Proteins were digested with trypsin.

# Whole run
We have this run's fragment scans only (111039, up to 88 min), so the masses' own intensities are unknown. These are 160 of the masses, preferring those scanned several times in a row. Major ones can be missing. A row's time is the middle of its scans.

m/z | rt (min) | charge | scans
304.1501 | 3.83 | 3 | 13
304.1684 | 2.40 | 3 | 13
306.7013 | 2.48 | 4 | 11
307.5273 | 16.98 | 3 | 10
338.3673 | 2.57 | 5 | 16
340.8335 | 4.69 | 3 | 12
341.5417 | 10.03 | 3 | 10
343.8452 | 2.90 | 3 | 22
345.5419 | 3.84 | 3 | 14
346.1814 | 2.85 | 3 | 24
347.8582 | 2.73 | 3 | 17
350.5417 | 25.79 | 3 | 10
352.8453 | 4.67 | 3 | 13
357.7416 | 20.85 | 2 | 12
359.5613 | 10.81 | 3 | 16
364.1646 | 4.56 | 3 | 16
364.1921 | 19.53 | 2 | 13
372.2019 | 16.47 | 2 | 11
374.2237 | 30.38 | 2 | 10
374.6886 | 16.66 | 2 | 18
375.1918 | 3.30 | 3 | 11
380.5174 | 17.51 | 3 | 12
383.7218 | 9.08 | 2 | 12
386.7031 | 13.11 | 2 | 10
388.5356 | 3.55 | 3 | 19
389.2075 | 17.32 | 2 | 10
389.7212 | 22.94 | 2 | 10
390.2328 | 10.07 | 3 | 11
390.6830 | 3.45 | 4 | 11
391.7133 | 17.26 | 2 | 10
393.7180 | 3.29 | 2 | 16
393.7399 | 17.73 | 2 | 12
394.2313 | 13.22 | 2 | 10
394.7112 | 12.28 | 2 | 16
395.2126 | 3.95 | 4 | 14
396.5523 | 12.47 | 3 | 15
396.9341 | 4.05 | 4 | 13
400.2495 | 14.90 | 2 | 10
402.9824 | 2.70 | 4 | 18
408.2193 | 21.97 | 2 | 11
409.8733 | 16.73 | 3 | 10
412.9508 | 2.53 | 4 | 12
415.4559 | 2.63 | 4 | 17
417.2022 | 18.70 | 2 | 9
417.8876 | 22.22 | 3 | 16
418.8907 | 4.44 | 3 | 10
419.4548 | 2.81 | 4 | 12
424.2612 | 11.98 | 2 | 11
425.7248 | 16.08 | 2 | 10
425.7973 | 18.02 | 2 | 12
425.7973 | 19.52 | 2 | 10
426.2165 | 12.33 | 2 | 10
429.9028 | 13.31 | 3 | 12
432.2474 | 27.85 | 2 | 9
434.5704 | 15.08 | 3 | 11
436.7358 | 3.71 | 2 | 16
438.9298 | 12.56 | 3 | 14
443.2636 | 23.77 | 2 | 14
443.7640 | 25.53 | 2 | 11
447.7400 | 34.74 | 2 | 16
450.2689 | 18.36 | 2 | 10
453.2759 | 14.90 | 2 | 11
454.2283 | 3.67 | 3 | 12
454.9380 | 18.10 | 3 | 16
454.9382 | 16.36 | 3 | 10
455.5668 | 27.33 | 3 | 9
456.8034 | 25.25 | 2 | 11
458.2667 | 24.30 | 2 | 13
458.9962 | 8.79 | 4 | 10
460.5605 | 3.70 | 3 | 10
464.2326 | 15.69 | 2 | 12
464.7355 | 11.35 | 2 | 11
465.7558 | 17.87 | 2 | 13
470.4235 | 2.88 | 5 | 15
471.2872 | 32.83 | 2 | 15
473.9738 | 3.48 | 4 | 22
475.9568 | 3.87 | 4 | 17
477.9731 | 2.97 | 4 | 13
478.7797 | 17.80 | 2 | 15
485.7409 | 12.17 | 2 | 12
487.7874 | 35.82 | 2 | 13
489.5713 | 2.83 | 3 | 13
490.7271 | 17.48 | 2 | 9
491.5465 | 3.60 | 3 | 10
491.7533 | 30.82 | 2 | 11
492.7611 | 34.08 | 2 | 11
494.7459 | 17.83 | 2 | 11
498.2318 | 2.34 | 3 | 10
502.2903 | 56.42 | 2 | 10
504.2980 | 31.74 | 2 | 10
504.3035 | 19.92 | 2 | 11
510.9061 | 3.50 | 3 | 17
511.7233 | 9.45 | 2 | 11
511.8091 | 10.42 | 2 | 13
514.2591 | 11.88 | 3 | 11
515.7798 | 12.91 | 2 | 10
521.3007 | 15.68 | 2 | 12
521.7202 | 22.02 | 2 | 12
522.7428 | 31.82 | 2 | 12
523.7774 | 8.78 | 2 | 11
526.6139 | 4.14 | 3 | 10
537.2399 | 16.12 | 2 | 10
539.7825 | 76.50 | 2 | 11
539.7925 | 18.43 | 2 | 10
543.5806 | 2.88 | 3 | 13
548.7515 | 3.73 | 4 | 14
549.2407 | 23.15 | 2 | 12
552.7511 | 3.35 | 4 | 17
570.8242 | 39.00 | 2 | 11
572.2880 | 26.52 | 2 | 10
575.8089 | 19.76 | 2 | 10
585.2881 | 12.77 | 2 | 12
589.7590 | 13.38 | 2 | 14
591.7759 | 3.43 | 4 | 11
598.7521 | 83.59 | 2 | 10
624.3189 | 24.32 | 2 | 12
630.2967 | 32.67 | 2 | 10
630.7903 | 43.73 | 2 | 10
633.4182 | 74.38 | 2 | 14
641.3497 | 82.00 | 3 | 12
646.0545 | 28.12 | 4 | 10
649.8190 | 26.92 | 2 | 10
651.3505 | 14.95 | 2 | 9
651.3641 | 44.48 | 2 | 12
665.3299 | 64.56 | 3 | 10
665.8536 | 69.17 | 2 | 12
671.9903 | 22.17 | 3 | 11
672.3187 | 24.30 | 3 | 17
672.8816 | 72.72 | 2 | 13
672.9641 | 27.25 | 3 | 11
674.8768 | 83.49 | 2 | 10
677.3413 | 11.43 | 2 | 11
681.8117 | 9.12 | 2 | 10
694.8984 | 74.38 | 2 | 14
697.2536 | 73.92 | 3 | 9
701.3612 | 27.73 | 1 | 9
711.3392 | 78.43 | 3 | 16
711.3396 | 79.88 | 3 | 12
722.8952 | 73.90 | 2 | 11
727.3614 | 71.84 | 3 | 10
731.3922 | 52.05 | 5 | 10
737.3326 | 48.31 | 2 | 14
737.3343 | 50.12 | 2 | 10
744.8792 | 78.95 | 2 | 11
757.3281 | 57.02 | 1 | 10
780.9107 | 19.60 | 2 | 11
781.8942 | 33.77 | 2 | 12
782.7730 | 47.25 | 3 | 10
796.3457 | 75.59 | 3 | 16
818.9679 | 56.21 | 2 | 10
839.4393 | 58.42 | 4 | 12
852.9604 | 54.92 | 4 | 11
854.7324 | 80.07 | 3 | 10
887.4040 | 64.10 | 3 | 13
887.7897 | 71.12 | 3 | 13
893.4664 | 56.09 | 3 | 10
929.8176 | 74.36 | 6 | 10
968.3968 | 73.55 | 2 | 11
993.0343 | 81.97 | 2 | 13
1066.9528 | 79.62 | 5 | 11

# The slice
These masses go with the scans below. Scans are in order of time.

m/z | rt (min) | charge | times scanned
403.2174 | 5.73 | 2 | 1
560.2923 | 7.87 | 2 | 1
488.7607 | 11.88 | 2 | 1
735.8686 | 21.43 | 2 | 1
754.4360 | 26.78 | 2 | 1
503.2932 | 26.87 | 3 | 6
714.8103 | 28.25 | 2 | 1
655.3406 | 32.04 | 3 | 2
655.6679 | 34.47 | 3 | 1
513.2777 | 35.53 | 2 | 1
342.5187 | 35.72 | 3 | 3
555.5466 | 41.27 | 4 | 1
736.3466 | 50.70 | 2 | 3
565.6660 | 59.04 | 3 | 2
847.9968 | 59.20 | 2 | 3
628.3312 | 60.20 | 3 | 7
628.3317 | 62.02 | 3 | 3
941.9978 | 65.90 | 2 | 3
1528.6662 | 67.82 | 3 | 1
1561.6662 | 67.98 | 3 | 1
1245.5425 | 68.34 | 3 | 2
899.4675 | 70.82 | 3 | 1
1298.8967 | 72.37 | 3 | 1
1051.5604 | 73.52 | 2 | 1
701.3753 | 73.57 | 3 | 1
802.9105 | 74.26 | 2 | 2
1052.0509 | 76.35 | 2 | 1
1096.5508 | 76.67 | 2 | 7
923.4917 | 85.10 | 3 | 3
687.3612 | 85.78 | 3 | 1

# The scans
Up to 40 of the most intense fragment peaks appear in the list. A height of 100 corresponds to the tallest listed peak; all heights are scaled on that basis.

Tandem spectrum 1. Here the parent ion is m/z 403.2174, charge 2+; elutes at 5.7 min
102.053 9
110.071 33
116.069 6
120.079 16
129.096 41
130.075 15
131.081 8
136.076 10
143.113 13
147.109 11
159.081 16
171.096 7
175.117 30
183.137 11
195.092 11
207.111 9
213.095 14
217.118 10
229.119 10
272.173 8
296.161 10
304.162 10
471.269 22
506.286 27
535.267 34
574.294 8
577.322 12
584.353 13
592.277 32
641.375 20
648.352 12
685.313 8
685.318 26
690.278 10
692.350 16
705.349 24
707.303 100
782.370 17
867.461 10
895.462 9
Identified fragments: 175.117 y1 | 272.173 y2 | 506.286 y4 | 577.322 y5 | 692.350 y6 | 229.119 b2 | 110.071 imm H
Proposed peptide: LDAPHPR (confidence 0.99)

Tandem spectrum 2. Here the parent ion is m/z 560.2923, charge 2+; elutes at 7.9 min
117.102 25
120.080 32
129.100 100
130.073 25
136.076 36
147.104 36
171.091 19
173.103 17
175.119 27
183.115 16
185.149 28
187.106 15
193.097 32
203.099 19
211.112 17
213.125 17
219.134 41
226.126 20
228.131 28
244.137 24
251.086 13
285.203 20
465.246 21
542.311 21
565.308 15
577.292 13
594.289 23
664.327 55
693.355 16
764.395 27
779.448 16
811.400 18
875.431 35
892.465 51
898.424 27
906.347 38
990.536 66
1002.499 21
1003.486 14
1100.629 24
Identified fragments: 465.246 y4 | 594.289 y5 | 693.355 y6 | 764.395 y7 | 892.465 y8 | 228.131 b2 | 875.431 y8-NH3 | 1002.499 y9-H2O | 1003.486 y9-NH3 | 120.080 imm F
Proposed peptide: VQQAVEFGNK (confidence 0.99)

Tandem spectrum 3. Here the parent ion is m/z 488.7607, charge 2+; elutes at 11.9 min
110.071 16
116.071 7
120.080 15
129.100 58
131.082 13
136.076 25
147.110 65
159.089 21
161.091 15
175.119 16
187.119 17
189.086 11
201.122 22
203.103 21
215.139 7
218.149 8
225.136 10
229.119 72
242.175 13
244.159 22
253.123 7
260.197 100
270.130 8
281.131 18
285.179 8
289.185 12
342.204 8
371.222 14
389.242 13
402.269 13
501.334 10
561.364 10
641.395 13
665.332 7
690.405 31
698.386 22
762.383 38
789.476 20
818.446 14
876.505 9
Identified fragments: 147.110 y1 | 218.149 y2 | 289.185 y3 | 402.269 y4 | 501.334 y5 | 818.446 y8 | 129.100 y1-H2O | 201.122 y2-NH3 | 131.082 a2
Proposed peptide: GTEGMVLAAK (confidence 0.99)

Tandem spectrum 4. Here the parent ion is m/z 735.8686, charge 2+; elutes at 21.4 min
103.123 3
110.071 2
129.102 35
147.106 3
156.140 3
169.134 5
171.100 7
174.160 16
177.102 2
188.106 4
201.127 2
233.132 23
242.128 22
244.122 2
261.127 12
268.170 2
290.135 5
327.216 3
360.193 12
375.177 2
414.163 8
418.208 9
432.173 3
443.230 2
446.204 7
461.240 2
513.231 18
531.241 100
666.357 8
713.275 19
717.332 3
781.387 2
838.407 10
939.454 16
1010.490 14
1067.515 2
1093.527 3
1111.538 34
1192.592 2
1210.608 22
Identified fragments: 666.357 y6 | 781.387 y7 | 838.407 y8 | 939.454 y9 | 1010.490 y10 | 1111.538 y11 | 1210.608 y12 | 261.127 b2 | 360.193 b3 | 461.240 b4 | 1093.527 y11-H2O | 1192.592 y12-H2O | 443.230 b4-H2O | 233.132 a2
Proposed peptide: M(ox)IVTATGDSTFVGR (confidence 0.99)

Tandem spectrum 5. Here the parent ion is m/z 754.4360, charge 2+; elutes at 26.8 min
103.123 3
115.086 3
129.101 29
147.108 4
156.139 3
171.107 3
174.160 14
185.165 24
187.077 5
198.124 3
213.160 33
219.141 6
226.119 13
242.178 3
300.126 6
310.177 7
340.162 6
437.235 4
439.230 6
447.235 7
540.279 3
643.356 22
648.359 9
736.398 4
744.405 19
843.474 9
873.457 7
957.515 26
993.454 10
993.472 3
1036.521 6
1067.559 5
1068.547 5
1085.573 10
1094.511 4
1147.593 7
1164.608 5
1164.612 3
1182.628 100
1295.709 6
Identified fragments: 310.177 y2 | 447.235 y3 | 643.356 y5 | 744.405 y6 | 843.474 y7 | 957.515 y8 | 1085.573 y9 | 1182.628 y10 | 1295.709 y11 | 648.359 y11^2 | 213.160 b2 | 129.101 y1-H2O | 1067.559 y9-H2O | 1068.547 y9-NH3 | 1164.612 y10-H2O | 185.165 a2 | 198.124 int. PQ-CO | 226.119 int. PQ | 340.162 int. PQN | 439.230 int. PQNV | 540.279 int. PQNVT
Proposed peptide: VILPQNVTPVHYK (confidence 0.99)

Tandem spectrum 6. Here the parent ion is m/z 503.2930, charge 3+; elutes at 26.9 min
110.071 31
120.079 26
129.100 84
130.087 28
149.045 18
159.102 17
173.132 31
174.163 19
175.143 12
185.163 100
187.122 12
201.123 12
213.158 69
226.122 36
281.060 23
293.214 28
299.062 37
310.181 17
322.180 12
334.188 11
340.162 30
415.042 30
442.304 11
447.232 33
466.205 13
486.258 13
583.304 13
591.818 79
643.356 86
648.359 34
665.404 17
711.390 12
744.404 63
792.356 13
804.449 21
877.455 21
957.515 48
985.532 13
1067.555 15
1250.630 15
The same neutral mass as scan 5, at another charge and at about the same time. Shared peaks include scan 5's b2, y2, y3, y5, y6, y8 and y11^2.
Identified fragments: 310.181 y2 | 447.232 y3 | 643.356 y5 | 322.180 y5^2 | 744.404 y6 | 957.515 y8 | 591.818 y10^2 | 648.359 y11^2 | 213.158 b2 | 665.404 b6 | 130.087 y1-NH3 | 1067.555 y9-H2O | 583.304 y10-NH3^2 | 185.163 a2 | 201.123 int. VT | 334.188 int. PVH | 340.162 int. PQN | 110.071 imm H
Proposed peptide: VILPQNVTPVHYK (confidence 0.99)

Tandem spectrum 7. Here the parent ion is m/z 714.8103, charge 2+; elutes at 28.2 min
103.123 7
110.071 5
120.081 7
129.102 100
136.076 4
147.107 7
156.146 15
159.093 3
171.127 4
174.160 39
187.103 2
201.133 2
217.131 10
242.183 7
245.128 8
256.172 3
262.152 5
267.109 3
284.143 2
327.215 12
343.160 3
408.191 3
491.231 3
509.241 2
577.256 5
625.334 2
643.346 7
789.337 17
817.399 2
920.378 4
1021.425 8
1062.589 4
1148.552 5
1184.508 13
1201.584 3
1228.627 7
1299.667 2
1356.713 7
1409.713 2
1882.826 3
Identified fragments: 262.152 y2 | 577.256 y5 | 789.337 y7 | 920.378 y8 | 1021.425 y9 | 245.128 b2 | 408.191 b3 | 509.241 b4 | 491.231 b4-H2O | 217.131 a2 | 120.081 imm F | 136.076 imm Y
Proposed peptide: PFYTMPDAEDSR (confidence 0.99)

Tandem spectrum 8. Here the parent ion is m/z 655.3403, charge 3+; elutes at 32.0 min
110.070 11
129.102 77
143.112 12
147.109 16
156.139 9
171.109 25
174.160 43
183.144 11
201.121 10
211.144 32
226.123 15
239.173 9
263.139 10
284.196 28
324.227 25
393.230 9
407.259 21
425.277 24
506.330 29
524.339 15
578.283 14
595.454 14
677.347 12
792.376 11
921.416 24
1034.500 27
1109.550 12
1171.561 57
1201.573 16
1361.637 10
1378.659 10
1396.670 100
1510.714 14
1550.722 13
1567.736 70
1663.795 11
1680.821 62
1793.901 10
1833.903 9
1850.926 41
Identified fragments: 578.283 y5 | 677.347 y6 | 792.376 y7 | 921.416 y8 | 1034.500 y9 | 1171.561 y10 | 1396.670 y12 | 1510.714 y13 | 1567.736 y14 | 1680.821 y15 | 1793.901 y16 | 1850.926 y17 | 284.196 b3 | 129.102 y1-H2O | 1378.659 y12-H2O | 1550.722 y14-NH3 | 1663.795 y15-NH3 | 1833.903 y17-NH3 | 110.070 imm H
Proposed peptide: LGLLGNPQHLEDVNSTEK (confidence 0.99)

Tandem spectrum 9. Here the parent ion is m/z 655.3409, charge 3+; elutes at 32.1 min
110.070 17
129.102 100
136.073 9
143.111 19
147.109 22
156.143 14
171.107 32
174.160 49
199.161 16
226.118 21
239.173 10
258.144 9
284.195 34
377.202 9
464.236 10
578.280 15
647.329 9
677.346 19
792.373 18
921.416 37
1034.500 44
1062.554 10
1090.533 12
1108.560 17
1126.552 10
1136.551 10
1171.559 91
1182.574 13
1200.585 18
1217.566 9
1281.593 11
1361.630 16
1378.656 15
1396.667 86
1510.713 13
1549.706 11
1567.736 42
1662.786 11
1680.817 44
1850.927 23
Same precursor as scan 8 and at about the same time. The peaks in common include that scan's y8, y9, y10, y12, y13, y14, y15 and y17.
Identified fragments: 377.202 y3 | 464.236 y4 | 578.280 y5 | 677.346 y6 | 792.373 y7 | 921.416 y8 | 1034.500 y9 | 1171.559 y10 | 1396.667 y12 | 1510.713 y13 | 1567.736 y14 | 1680.817 y15 | 1850.927 y17 | 284.195 b3 | 129.102 y1-H2O | 258.144 y2-H2O | 1378.656 y12-H2O | 226.118 int. PQ | 110.070 imm H
Proposed peptide: LGLLGNPQHLEDVNSTEK (confidence 0.99)

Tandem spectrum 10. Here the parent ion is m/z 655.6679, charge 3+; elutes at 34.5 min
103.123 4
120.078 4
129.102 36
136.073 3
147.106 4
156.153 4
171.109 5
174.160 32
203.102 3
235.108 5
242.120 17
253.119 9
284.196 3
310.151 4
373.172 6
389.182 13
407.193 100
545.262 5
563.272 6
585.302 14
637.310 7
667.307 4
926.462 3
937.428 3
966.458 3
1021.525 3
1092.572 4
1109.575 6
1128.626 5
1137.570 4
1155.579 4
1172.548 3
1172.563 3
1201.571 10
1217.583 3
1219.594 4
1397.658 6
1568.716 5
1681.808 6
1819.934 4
Against scan 9, this peptide measures about 0.98 Da heavier. Shared peaks include that scan's b3. Moved by the same mass: that scan's y10 to 1172.548, y12 to 1397.658, y14 to 1568.716, y15 to 1681.808.
Identified fragments: 1172.548 y10 | 1397.658 y12 | 1568.716 y14 | 1681.808 y15 | 926.462 y17^2 | 284.196 b3 | 129.102 y1-H2O
Proposed peptide: LGLLGNPQHLEDVN(deam)STEK (confidence 0.65)

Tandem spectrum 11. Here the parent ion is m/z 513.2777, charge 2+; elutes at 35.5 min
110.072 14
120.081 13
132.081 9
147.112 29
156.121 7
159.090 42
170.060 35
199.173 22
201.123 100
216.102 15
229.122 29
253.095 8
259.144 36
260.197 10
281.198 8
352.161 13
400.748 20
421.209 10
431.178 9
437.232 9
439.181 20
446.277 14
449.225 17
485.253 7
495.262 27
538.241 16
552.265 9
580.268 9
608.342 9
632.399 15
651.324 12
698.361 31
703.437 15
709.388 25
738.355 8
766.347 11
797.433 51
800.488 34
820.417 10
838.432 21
Identified fragments: 147.112 y1 | 260.197 y2 | 446.277 y3 | 698.361 y5 | 797.433 y6 | 229.122 b2 | 580.268 b5 | 766.347 b6 | 201.123 a2 | 738.355 a6 | 253.095 int. DH | 352.161 int. VDH | 437.232 int. HWI | 538.241 int. VDHW | 110.072 imm H | 159.090 imm W
Proposed peptide: DLVDHWIK (confidence 0.90)

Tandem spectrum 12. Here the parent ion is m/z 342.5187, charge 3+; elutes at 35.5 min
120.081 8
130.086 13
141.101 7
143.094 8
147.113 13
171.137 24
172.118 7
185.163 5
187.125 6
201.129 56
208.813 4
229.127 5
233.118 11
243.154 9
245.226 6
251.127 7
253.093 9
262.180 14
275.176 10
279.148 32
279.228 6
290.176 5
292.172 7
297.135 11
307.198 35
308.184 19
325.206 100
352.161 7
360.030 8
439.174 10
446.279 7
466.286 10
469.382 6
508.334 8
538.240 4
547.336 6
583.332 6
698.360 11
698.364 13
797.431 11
Same neutral mass as scan 11, at another charge and at about the same time. Shared peaks include that scan's y1, y3, y5 and y6.
Identified fragments: 147.113 y1 | 446.279 y3 | 583.332 y4 | 292.172 y4^2 | 698.360 y5 | 797.431 y6 | 130.086 y1-NH3
Proposed peptide: DLVDHWIK (confidence 0.90)

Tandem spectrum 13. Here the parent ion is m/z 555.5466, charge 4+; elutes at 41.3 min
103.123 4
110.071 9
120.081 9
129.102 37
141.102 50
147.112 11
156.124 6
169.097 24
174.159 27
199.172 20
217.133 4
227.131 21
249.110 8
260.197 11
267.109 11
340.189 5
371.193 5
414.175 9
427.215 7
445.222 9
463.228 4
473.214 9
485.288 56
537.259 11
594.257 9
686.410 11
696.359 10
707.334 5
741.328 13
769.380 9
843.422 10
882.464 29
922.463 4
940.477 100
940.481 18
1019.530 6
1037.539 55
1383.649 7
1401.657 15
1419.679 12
Identified fragments: 147.112 y1 | 260.197 y2 | 686.410 y6 | 267.109 b2 | 414.175 b3 | 741.328 b6 | 1419.679 b13 | 129.102 y1-H2O | 1401.657 b13-H2O | 110.071 imm H | 120.081 imm F
Proposed peptide: EHFVNNVVAHASNISIPEIK at M+1 (confidence 0.90)

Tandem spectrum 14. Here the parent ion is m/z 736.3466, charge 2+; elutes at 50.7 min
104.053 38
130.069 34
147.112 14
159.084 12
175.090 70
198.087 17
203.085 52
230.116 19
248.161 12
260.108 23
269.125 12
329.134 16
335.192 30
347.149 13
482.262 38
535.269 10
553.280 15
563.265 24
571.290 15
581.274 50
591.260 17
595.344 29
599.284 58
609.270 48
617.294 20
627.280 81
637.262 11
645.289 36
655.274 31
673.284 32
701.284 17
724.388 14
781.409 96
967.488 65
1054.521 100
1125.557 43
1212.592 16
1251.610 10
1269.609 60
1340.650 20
Identified fragments: 147.112 y1 | 248.161 y2 | 335.192 y3 | 482.262 y4 | 595.344 y5 | 724.388 y6 | 781.409 y7 | 967.488 y8 | 1054.521 y9 | 1125.557 y10 | 1212.592 y11 | 1269.609 y12 | 1340.650 y13 | 203.085 b2 | 260.108 b3 | 1251.610 y12-H2O | 175.090 a2 | 104.053 imm M
Proposed peptide: MAGSASWGELFSTK (confidence 0.99)

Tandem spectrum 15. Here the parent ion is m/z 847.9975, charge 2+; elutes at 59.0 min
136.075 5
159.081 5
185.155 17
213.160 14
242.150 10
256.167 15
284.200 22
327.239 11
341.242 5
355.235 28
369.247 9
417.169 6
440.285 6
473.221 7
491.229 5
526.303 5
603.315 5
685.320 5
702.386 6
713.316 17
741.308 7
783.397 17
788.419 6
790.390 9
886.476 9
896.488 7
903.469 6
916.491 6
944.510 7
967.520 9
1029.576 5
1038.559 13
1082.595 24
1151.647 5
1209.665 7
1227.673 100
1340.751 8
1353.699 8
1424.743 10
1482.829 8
Identified fragments: 526.303 y4 | 916.491 y7 | 1029.576 y8 | 1227.673 y10 | 1340.751 y11 | 1482.829 y13 | 213.160 b2 | 284.200 b3 | 355.235 b4 | 1209.665 y10-H2O | 327.239 a4 | 242.150 int. IQ | 256.167 int. AAL | 603.315 int. PTIQY | 702.386 int. PTIQYV | 136.075 imm Y
Proposed peptide: IVAALPTIQYVLEHK (confidence 0.99)

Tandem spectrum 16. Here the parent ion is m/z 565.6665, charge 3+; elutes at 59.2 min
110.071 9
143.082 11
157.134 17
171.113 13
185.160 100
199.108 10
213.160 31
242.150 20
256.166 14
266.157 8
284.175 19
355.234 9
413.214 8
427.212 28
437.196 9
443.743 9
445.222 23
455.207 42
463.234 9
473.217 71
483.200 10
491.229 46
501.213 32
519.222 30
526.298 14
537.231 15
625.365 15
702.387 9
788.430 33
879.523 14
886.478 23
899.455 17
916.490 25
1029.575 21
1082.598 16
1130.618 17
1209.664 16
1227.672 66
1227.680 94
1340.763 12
Same neutral mass as scan 15, at another charge and at about the same time. Shared peaks include that scan's b2, b4, y4, y7, y8, y10 and y11.
Identified fragments: 284.175 y2 | 413.214 y3 | 526.298 y4 | 625.365 y5 | 788.430 y6 | 916.490 y7 | 1029.575 y8 | 1130.618 y9 | 1227.672 y10 | 1340.763 y11 | 213.160 b2 | 355.234 b4 | 899.455 y7-NH3 | 1209.664 y10-H2O | 242.150 int. VAA | 256.166 int. AAL | 702.387 int. PTIQYV | 110.071 imm H
Proposed peptide: IVAALPTIQYVLEHK (confidence 0.99)

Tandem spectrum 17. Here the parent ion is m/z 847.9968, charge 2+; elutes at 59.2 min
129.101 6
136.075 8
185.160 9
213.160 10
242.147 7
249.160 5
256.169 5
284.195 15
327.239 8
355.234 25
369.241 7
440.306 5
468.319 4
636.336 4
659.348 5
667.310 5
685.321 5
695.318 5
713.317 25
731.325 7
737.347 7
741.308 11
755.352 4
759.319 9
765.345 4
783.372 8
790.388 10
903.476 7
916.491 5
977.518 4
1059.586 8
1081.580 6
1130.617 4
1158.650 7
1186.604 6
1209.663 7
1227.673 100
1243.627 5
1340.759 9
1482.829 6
The same neutral mass as scan 16, at another charge and at about the same time. Shared peaks include that scan's b2, b4, y7, y9, y10 and y11.
Identified fragments: 916.491 y7 | 1130.617 y9 | 1227.673 y10 | 1340.759 y11 | 1482.829 y13 | 213.160 b2 | 284.195 b3 | 355.234 b4 | 468.319 b5 | 129.101 y1-H2O | 1209.663 y10-H2O | 327.239 a4 | 136.075 imm Y
Proposed peptide: IVAALPTIQYVLEHK (confidence 0.90)

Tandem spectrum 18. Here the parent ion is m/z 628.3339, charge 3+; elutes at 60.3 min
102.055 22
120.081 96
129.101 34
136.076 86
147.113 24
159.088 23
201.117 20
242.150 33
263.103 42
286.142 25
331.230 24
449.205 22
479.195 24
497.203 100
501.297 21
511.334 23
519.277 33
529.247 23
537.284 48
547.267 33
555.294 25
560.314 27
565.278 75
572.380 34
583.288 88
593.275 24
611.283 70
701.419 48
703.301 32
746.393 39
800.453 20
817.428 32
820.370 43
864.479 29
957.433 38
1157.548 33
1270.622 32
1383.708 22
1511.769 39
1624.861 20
Identified fragments: 147.113 y1 | 331.230 y3 | 572.380 y6 | 701.419 y7 | 864.479 y8 | 286.142 b3 | 449.205 b4 | 129.101 y1-H2O | 102.055 imm E | 136.076 imm Y
Proposed peptide: IGDYLVEGATYEAAVALK (confidence 0.90)

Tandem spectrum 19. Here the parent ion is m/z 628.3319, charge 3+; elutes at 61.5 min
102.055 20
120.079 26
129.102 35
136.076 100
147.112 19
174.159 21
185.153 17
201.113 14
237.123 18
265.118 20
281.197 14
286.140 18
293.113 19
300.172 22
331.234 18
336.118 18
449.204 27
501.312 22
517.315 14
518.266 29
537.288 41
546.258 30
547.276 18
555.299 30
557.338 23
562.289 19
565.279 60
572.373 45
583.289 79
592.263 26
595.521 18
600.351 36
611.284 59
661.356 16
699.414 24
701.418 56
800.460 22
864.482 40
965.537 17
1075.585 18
The same precursor as scan 18. Recurring here: that scan's b3, b4, y1, y3, y6, y7 and y8.
Identified fragments: 147.112 y1 | 331.234 y3 | 572.373 y6 | 701.418 y7 | 864.482 y8 | 965.537 y9 | 286.140 b3 | 449.204 b4 | 562.289 b5 | 661.356 b6 | 129.102 y1-H2O | 1075.585 y11-H2O | 336.118 int. GDY | 102.055 imm E | 136.076 imm Y
Proposed peptide: IGDYLVEGATYEAAVALK (confidence 0.99)

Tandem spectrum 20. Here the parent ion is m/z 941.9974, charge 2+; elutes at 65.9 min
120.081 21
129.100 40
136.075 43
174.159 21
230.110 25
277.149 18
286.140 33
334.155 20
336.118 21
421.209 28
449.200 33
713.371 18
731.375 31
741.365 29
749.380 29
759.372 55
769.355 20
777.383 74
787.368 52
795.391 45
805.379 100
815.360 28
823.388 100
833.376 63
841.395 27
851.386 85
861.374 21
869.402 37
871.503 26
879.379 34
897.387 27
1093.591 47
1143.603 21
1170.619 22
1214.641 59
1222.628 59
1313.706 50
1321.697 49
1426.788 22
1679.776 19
Identified fragments: 1093.591 y11 | 1222.628 y12 | 1321.697 y13 | 286.140 b3 | 449.200 b4 | 421.209 a4 | 136.075 imm Y
Proposed peptide: IGDYLVEGATYEAAVALK (confidence 0.90)

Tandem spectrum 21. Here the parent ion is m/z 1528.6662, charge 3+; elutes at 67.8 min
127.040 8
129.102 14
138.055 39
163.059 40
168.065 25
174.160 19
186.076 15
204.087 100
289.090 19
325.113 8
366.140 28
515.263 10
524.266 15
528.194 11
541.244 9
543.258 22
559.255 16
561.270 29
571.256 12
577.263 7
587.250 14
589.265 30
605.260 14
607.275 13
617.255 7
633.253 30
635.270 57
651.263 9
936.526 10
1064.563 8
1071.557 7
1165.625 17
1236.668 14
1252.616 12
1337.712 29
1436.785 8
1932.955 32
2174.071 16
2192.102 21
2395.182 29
Identified fragments: 524.266 y4 | 936.526 y7 | 1064.563 y8 | 1165.625 y9 | 1236.668 y10 | 1337.712 y11 | 1436.785 y12 | 129.102 y1-H2O | 138.055 HexNAc fragment oxonium | 168.065 HexNAc-2H2O oxonium | 186.076 HexNAc-H2O oxonium | 204.087 HexNAc oxonium | 366.140 HexHexNAc oxonium | 528.194 Hex2HexNAc oxonium | 2192.102 Y0 | 2395.182 Y1
Proposed peptide: YVYNDTVTATQWLIDYVK with an N-glycan of about 2392 Da, composition not settled (confidence 0.90)

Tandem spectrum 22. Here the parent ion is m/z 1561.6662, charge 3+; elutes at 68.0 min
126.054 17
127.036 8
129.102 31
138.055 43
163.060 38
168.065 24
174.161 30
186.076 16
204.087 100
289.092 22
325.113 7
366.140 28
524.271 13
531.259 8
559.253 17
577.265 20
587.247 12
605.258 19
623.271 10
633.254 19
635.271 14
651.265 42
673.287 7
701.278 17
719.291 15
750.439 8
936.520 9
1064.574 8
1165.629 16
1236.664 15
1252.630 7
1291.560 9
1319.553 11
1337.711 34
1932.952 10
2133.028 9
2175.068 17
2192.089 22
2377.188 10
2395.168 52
Identified fragments: 524.271 y4 | 750.439 y6 | 936.520 y7 | 1064.574 y8 | 1165.629 y9 | 1236.664 y10 | 1337.711 y11 | 129.102 y1-H2O | 138.055 HexNAc fragment oxonium | 168.065 HexNAc-2H2O oxonium | 186.076 HexNAc-H2O oxonium | 204.087 HexNAc oxonium | 366.140 HexHexNAc oxonium | 2192.089 Y0 | 2395.168 Y1
Proposed peptide: YVYNDTVTATQWLIDYVK carrying about 2491 Da of N-glycan of unsettled composition (confidence 0.90)

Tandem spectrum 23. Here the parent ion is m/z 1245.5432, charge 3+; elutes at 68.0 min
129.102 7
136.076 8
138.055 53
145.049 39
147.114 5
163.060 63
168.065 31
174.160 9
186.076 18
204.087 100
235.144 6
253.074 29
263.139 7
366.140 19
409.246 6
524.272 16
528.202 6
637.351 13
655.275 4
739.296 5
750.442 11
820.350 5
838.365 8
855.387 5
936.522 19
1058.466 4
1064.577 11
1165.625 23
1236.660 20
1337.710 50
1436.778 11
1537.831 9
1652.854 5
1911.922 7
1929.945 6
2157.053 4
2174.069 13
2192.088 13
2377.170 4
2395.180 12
Identified fragments: 147.114 y1 | 409.246 y3 | 524.272 y4 | 637.351 y5 | 750.442 y6 | 936.522 y7 | 1064.577 y8 | 1165.625 y9 | 1236.660 y10 | 1337.710 y11 | 1436.778 y12 | 1537.831 y13 | 1652.854 y14 | 1929.945 y16 | 263.139 b2 | 655.275 b5 | 855.387 b7 | 129.102 y1-H2O | 739.296 b6-NH3 | 838.365 b7-NH3 | 235.144 a2 | 138.055 HexNAc fragment oxonium | 168.065 HexNAc-2H2O oxonium | 186.076 HexNAc-H2O oxonium | 204.087 HexNAc oxonium | 366.140 HexHexNAc oxonium | 2192.088 Y0 | 2395.180 Y1 | 136.076 imm Y
Proposed peptide: YVYN(HexNAc2Hex7)DTVTATQWLIDYVK at M+2 (confidence 0.90)

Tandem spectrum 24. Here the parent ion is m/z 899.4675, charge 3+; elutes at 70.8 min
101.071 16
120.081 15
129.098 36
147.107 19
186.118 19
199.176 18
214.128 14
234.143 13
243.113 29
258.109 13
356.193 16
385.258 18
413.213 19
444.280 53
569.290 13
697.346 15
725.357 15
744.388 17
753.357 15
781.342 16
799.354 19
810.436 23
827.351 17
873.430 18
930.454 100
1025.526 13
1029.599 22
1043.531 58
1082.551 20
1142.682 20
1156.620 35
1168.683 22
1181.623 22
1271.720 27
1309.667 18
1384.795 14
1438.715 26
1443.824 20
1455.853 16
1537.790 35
Identified fragments: 234.143 y2 | 444.280 y4 | 744.388 y7 | 873.430 y8 | 930.454 y9 | 1043.531 y10 | 1156.620 y11 | 569.290 b5 | 697.346 b6 | 810.436 b7 | 214.128 y4-NH3^2 | 1025.526 y10-H2O | 101.071 imm Q
Proposed peptide: KDPVEQISEGVEQVILGEDGQPLSK at M+2 (confidence 0.90)

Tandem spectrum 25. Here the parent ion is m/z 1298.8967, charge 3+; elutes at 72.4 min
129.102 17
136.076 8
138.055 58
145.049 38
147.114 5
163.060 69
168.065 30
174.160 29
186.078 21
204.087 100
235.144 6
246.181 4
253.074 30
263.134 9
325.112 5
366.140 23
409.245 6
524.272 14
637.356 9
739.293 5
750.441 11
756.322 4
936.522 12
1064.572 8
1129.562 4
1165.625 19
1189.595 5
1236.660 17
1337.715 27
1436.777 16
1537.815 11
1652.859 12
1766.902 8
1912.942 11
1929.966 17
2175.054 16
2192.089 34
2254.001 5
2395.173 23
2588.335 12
Identified fragments: 147.114 y1 | 246.181 y2 | 409.245 y3 | 524.272 y4 | 637.356 y5 | 750.441 y6 | 936.522 y7 | 1064.572 y8 | 1165.625 y9 | 1236.660 y10 | 1337.715 y11 | 1436.777 y12 | 1537.815 y13 | 1652.859 y14 | 1766.902 y15 | 1929.966 y16 | 756.322 b6 | 129.102 y1-H2O | 1912.942 y16-NH3 | 739.293 b6-NH3 | 235.144 a2 | 138.055 HexNAc fragment oxonium | 168.065 HexNAc-2H2O oxonium | 186.078 HexNAc-H2O oxonium | 204.087 HexNAc oxonium | 366.140 HexHexNAc oxonium | 2192.089 Y0 | 2395.173 Y1 | 136.076 imm Y
Proposed peptide: YVYN(HexNAc2Hex8)DTVTATQWLIDYVK (confidence 0.90)

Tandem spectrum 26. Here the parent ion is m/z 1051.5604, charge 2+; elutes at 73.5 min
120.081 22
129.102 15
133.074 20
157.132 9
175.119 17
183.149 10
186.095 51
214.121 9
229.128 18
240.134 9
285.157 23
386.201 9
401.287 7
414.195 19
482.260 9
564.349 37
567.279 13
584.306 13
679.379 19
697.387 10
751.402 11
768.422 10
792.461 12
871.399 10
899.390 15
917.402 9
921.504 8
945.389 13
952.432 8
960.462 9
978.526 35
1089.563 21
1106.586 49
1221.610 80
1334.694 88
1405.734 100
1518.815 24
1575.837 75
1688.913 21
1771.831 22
Identified fragments: 175.119 y1 | 401.287 y3 | 564.349 y4 | 679.379 y5 | 792.461 y6 | 921.504 y7 | 978.526 y8 | 1106.586 y9 | 1221.610 y10 | 1334.694 y11 | 1405.734 y12 | 1518.815 y13 | 1575.837 y14 | 1688.913 y15 | 285.157 b3 | 414.195 b4 | 584.306 b6 | 697.387 b7 | 768.422 b8 | 1089.563 y9-NH3 | 567.279 b6-NH3 | 751.402 b8-NH3 | 386.201 a4 | 214.121 int. NV
Proposed peptide: ANVELGLALDQGEIDYLIR (confidence 0.99)

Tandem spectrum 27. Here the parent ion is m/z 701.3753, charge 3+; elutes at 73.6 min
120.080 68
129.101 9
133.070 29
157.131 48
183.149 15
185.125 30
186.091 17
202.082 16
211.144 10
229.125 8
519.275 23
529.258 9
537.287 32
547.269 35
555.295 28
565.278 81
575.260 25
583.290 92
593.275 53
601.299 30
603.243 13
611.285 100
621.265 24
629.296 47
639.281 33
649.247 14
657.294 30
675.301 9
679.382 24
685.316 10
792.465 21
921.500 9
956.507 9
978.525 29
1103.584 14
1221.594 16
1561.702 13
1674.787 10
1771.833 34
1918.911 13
Same neutral mass as scan 26, in a different charge state and at about the same time. The peaks in common include that scan's y5, y6, y7, y8 and y10.
Identified fragments: 679.382 y5 | 792.465 y6 | 921.500 y7 | 978.525 y8 | 1221.594 y10
Proposed peptide: ANVELGLALDQGEIDYLIR (confidence 0.90)

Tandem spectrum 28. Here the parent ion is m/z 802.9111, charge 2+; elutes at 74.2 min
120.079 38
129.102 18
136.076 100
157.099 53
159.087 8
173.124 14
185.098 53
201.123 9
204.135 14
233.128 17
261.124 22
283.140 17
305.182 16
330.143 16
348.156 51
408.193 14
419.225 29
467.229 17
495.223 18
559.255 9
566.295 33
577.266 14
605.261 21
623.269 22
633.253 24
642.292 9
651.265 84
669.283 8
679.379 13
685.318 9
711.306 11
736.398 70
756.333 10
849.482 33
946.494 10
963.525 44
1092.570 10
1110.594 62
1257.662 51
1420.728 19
Identified fragments: 204.135 y2 | 305.182 y3 | 419.225 y4 | 566.295 y5 | 679.379 y6 | 736.398 y7 | 849.482 y8 | 963.525 y9 | 1110.594 y10 | 1257.662 y11 | 1420.728 y12 | 348.156 b3 | 495.223 b4 | 642.292 b5 | 756.333 b6 | 129.102 y1-H2O | 946.494 y9-NH3 | 330.143 b3-H2O | 157.099 a2 | 467.229 a4 | 233.128 int. PY-CO | 261.124 int. PY | 408.193 int. PYF | 120.079 imm F | 136.076 imm Y
Proposed peptide: SPYFFNLGLFNTGK (confidence 0.99)

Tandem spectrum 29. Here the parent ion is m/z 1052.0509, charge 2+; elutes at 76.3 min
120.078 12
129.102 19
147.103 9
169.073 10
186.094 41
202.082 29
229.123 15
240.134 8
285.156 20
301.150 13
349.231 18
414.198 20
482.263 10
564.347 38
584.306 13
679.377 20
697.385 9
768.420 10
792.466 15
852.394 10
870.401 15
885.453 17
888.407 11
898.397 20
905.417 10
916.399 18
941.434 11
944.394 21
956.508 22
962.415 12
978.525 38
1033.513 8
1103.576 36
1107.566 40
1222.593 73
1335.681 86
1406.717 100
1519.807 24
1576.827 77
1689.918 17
Compared with scan 26, this peptide measures about 0.98 Da heavier. Shared peaks include scan 26's b4, b6, b7, b8, y4, y5, y6 and y8. Shifted by that mass: scan 26's y9 to 1107.566, y10 to 1222.593, y11 to 1335.681, y12 to 1406.717, y13 to 1519.807.
Identified fragments: 564.347 y4 | 679.377 y5 | 792.466 y6 | 978.525 y8 | 1107.566 y9 | 1222.593 y10 | 1335.681 y11 | 1406.717 y12 | 1519.807 y13 | 1576.827 y14 | 1689.918 y15 | 285.156 b3 | 414.198 b4 | 584.306 b6 | 697.385 b7 | 768.420 b8
Proposed peptide: ANVELGLALDQ(deam)GEIDYLIR (confidence 0.99)

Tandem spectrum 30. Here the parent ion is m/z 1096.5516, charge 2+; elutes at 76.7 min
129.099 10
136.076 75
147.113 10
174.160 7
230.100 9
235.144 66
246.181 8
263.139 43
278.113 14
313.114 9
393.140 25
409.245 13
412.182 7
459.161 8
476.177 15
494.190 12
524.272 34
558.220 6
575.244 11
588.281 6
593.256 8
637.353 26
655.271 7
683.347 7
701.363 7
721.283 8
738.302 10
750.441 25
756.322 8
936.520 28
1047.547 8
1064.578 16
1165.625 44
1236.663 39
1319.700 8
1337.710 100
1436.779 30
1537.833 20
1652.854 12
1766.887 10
Identified fragments: 147.113 y1 | 246.181 y2 | 409.245 y3 | 524.272 y4 | 637.353 y5 | 750.441 y6 | 936.520 y7 | 1064.578 y8 | 1165.625 y9 | 1236.663 y10 | 1337.710 y11 | 1436.779 y12 | 1537.833 y13 | 1652.854 y14 | 1766.887 y15 | 263.139 b2 | 655.271 b5 | 756.322 b6 | 1047.547 y8-NH3 | 1319.700 y11-H2O | 235.144 a2 | 278.113 int. YN | 393.140 int. YND | 494.190 int. YNDT | 136.076 imm Y
Proposed peptide: YVYNDTVTATQWLIDYVK (confidence 0.99)

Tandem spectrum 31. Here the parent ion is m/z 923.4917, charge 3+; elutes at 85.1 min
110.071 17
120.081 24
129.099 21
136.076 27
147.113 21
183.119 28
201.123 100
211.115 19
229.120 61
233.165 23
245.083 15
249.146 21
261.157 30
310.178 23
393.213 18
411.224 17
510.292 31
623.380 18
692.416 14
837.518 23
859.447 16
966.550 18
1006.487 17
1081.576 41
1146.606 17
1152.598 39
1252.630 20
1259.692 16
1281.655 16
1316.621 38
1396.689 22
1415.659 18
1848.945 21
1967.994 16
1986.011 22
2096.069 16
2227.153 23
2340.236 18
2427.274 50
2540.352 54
Identified fragments: 147.113 y1 | 310.178 y2 | 510.292 y4 | 623.380 y5 | 837.518 y7 | 966.550 y8 | 1081.576 y9 | 1152.598 y10 | 1281.655 y11 | 1396.689 y12 | 1848.945 y16 | 1986.011 y17 | 2227.153 y19 | 2340.236 y20 | 2427.274 y21 | 2540.352 y22 | 229.120 b2 | 1146.606 b10 | 1259.692 b11 | 1967.994 y17-H2O | 2096.069 y18-H2O | 411.224 b4-H2O | 201.123 a2 | 110.071 imm H | 136.076 imm Y
Proposed peptide: EVLSLLQHPELLDEADETLLSLYK (confidence 0.99)

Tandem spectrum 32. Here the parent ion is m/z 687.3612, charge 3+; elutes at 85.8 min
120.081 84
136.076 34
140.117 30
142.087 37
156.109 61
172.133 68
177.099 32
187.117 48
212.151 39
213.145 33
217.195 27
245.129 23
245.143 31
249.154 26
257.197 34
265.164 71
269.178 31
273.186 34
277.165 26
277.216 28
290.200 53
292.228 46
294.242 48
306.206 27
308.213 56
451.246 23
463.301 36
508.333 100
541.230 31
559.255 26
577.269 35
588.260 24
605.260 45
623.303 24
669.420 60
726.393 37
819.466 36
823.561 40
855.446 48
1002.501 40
Identified fragments: 726.393 y5 | 855.446 y6 | 1002.501 y7 | 120.081 imm F | 136.076 imm Y
Proposed peptide: DVALQFVGNLFEYFLQR at M+1 (confidence 0.60)

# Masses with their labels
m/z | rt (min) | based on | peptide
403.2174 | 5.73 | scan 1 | LDAPHPR
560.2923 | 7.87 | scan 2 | VQQAVEFGNK
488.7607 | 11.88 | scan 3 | GTEGMVLAAK
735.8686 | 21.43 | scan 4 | M(ox)IVTATGDSTFVGR
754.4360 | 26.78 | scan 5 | VILPQNVTPVHYK
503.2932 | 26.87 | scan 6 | VILPQNVTPVHYK
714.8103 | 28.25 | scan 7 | PFYTMPDAEDSR
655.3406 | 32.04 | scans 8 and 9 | LGLLGNPQHLEDVNSTEK
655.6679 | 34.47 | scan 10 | LGLLGNPQHLEDVN(deam)STEK (uncertain)
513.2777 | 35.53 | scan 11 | DLVDHWIK
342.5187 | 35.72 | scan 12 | DLVDHWIK
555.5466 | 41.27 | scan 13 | EHFVNNVVAHASNISIPEIK at M+1
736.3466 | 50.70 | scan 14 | MAGSASWGELFSTK
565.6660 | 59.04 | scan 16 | IVAALPTIQYVLEHK
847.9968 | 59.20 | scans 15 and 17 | IVAALPTIQYVLEHK
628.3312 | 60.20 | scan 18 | IGDYLVEGATYEAAVALK
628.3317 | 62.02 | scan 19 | IGDYLVEGATYEAAVALK
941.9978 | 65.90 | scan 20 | IGDYLVEGATYEAAVALK
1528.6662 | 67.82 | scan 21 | YVYNDTVTATQWLIDYVK carrying about 2392 Da of N-glycan of unsettled composition
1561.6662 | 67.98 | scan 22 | YVYNDTVTATQWLIDYVK carrying about 2491 Da of N-glycan of unsettled composition
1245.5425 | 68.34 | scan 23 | YVYN(HexNAc2Hex7)DTVTATQWLIDYVK at M+2
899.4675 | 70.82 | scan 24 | KDPVEQISEGVEQVILGEDGQPLSK at M+2
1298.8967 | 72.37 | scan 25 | YVYN(HexNAc2Hex8)DTVTATQWLIDYVK
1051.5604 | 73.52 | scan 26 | ANVELGLALDQGEIDYLIR
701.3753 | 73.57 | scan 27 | ANVELGLALDQGEIDYLIR
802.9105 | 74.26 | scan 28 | SPYFFNLGLFNTGK
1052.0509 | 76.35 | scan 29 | ANVELGLALDQ(deam)GEIDYLIR
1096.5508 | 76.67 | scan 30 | YVYNDTVTATQWLIDYVK
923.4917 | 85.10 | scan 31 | EVLSLLQHPELLDEADETLLSLYK
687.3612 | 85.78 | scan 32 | DVALQFVGNLFEYFLQR at M+1 (uncertain)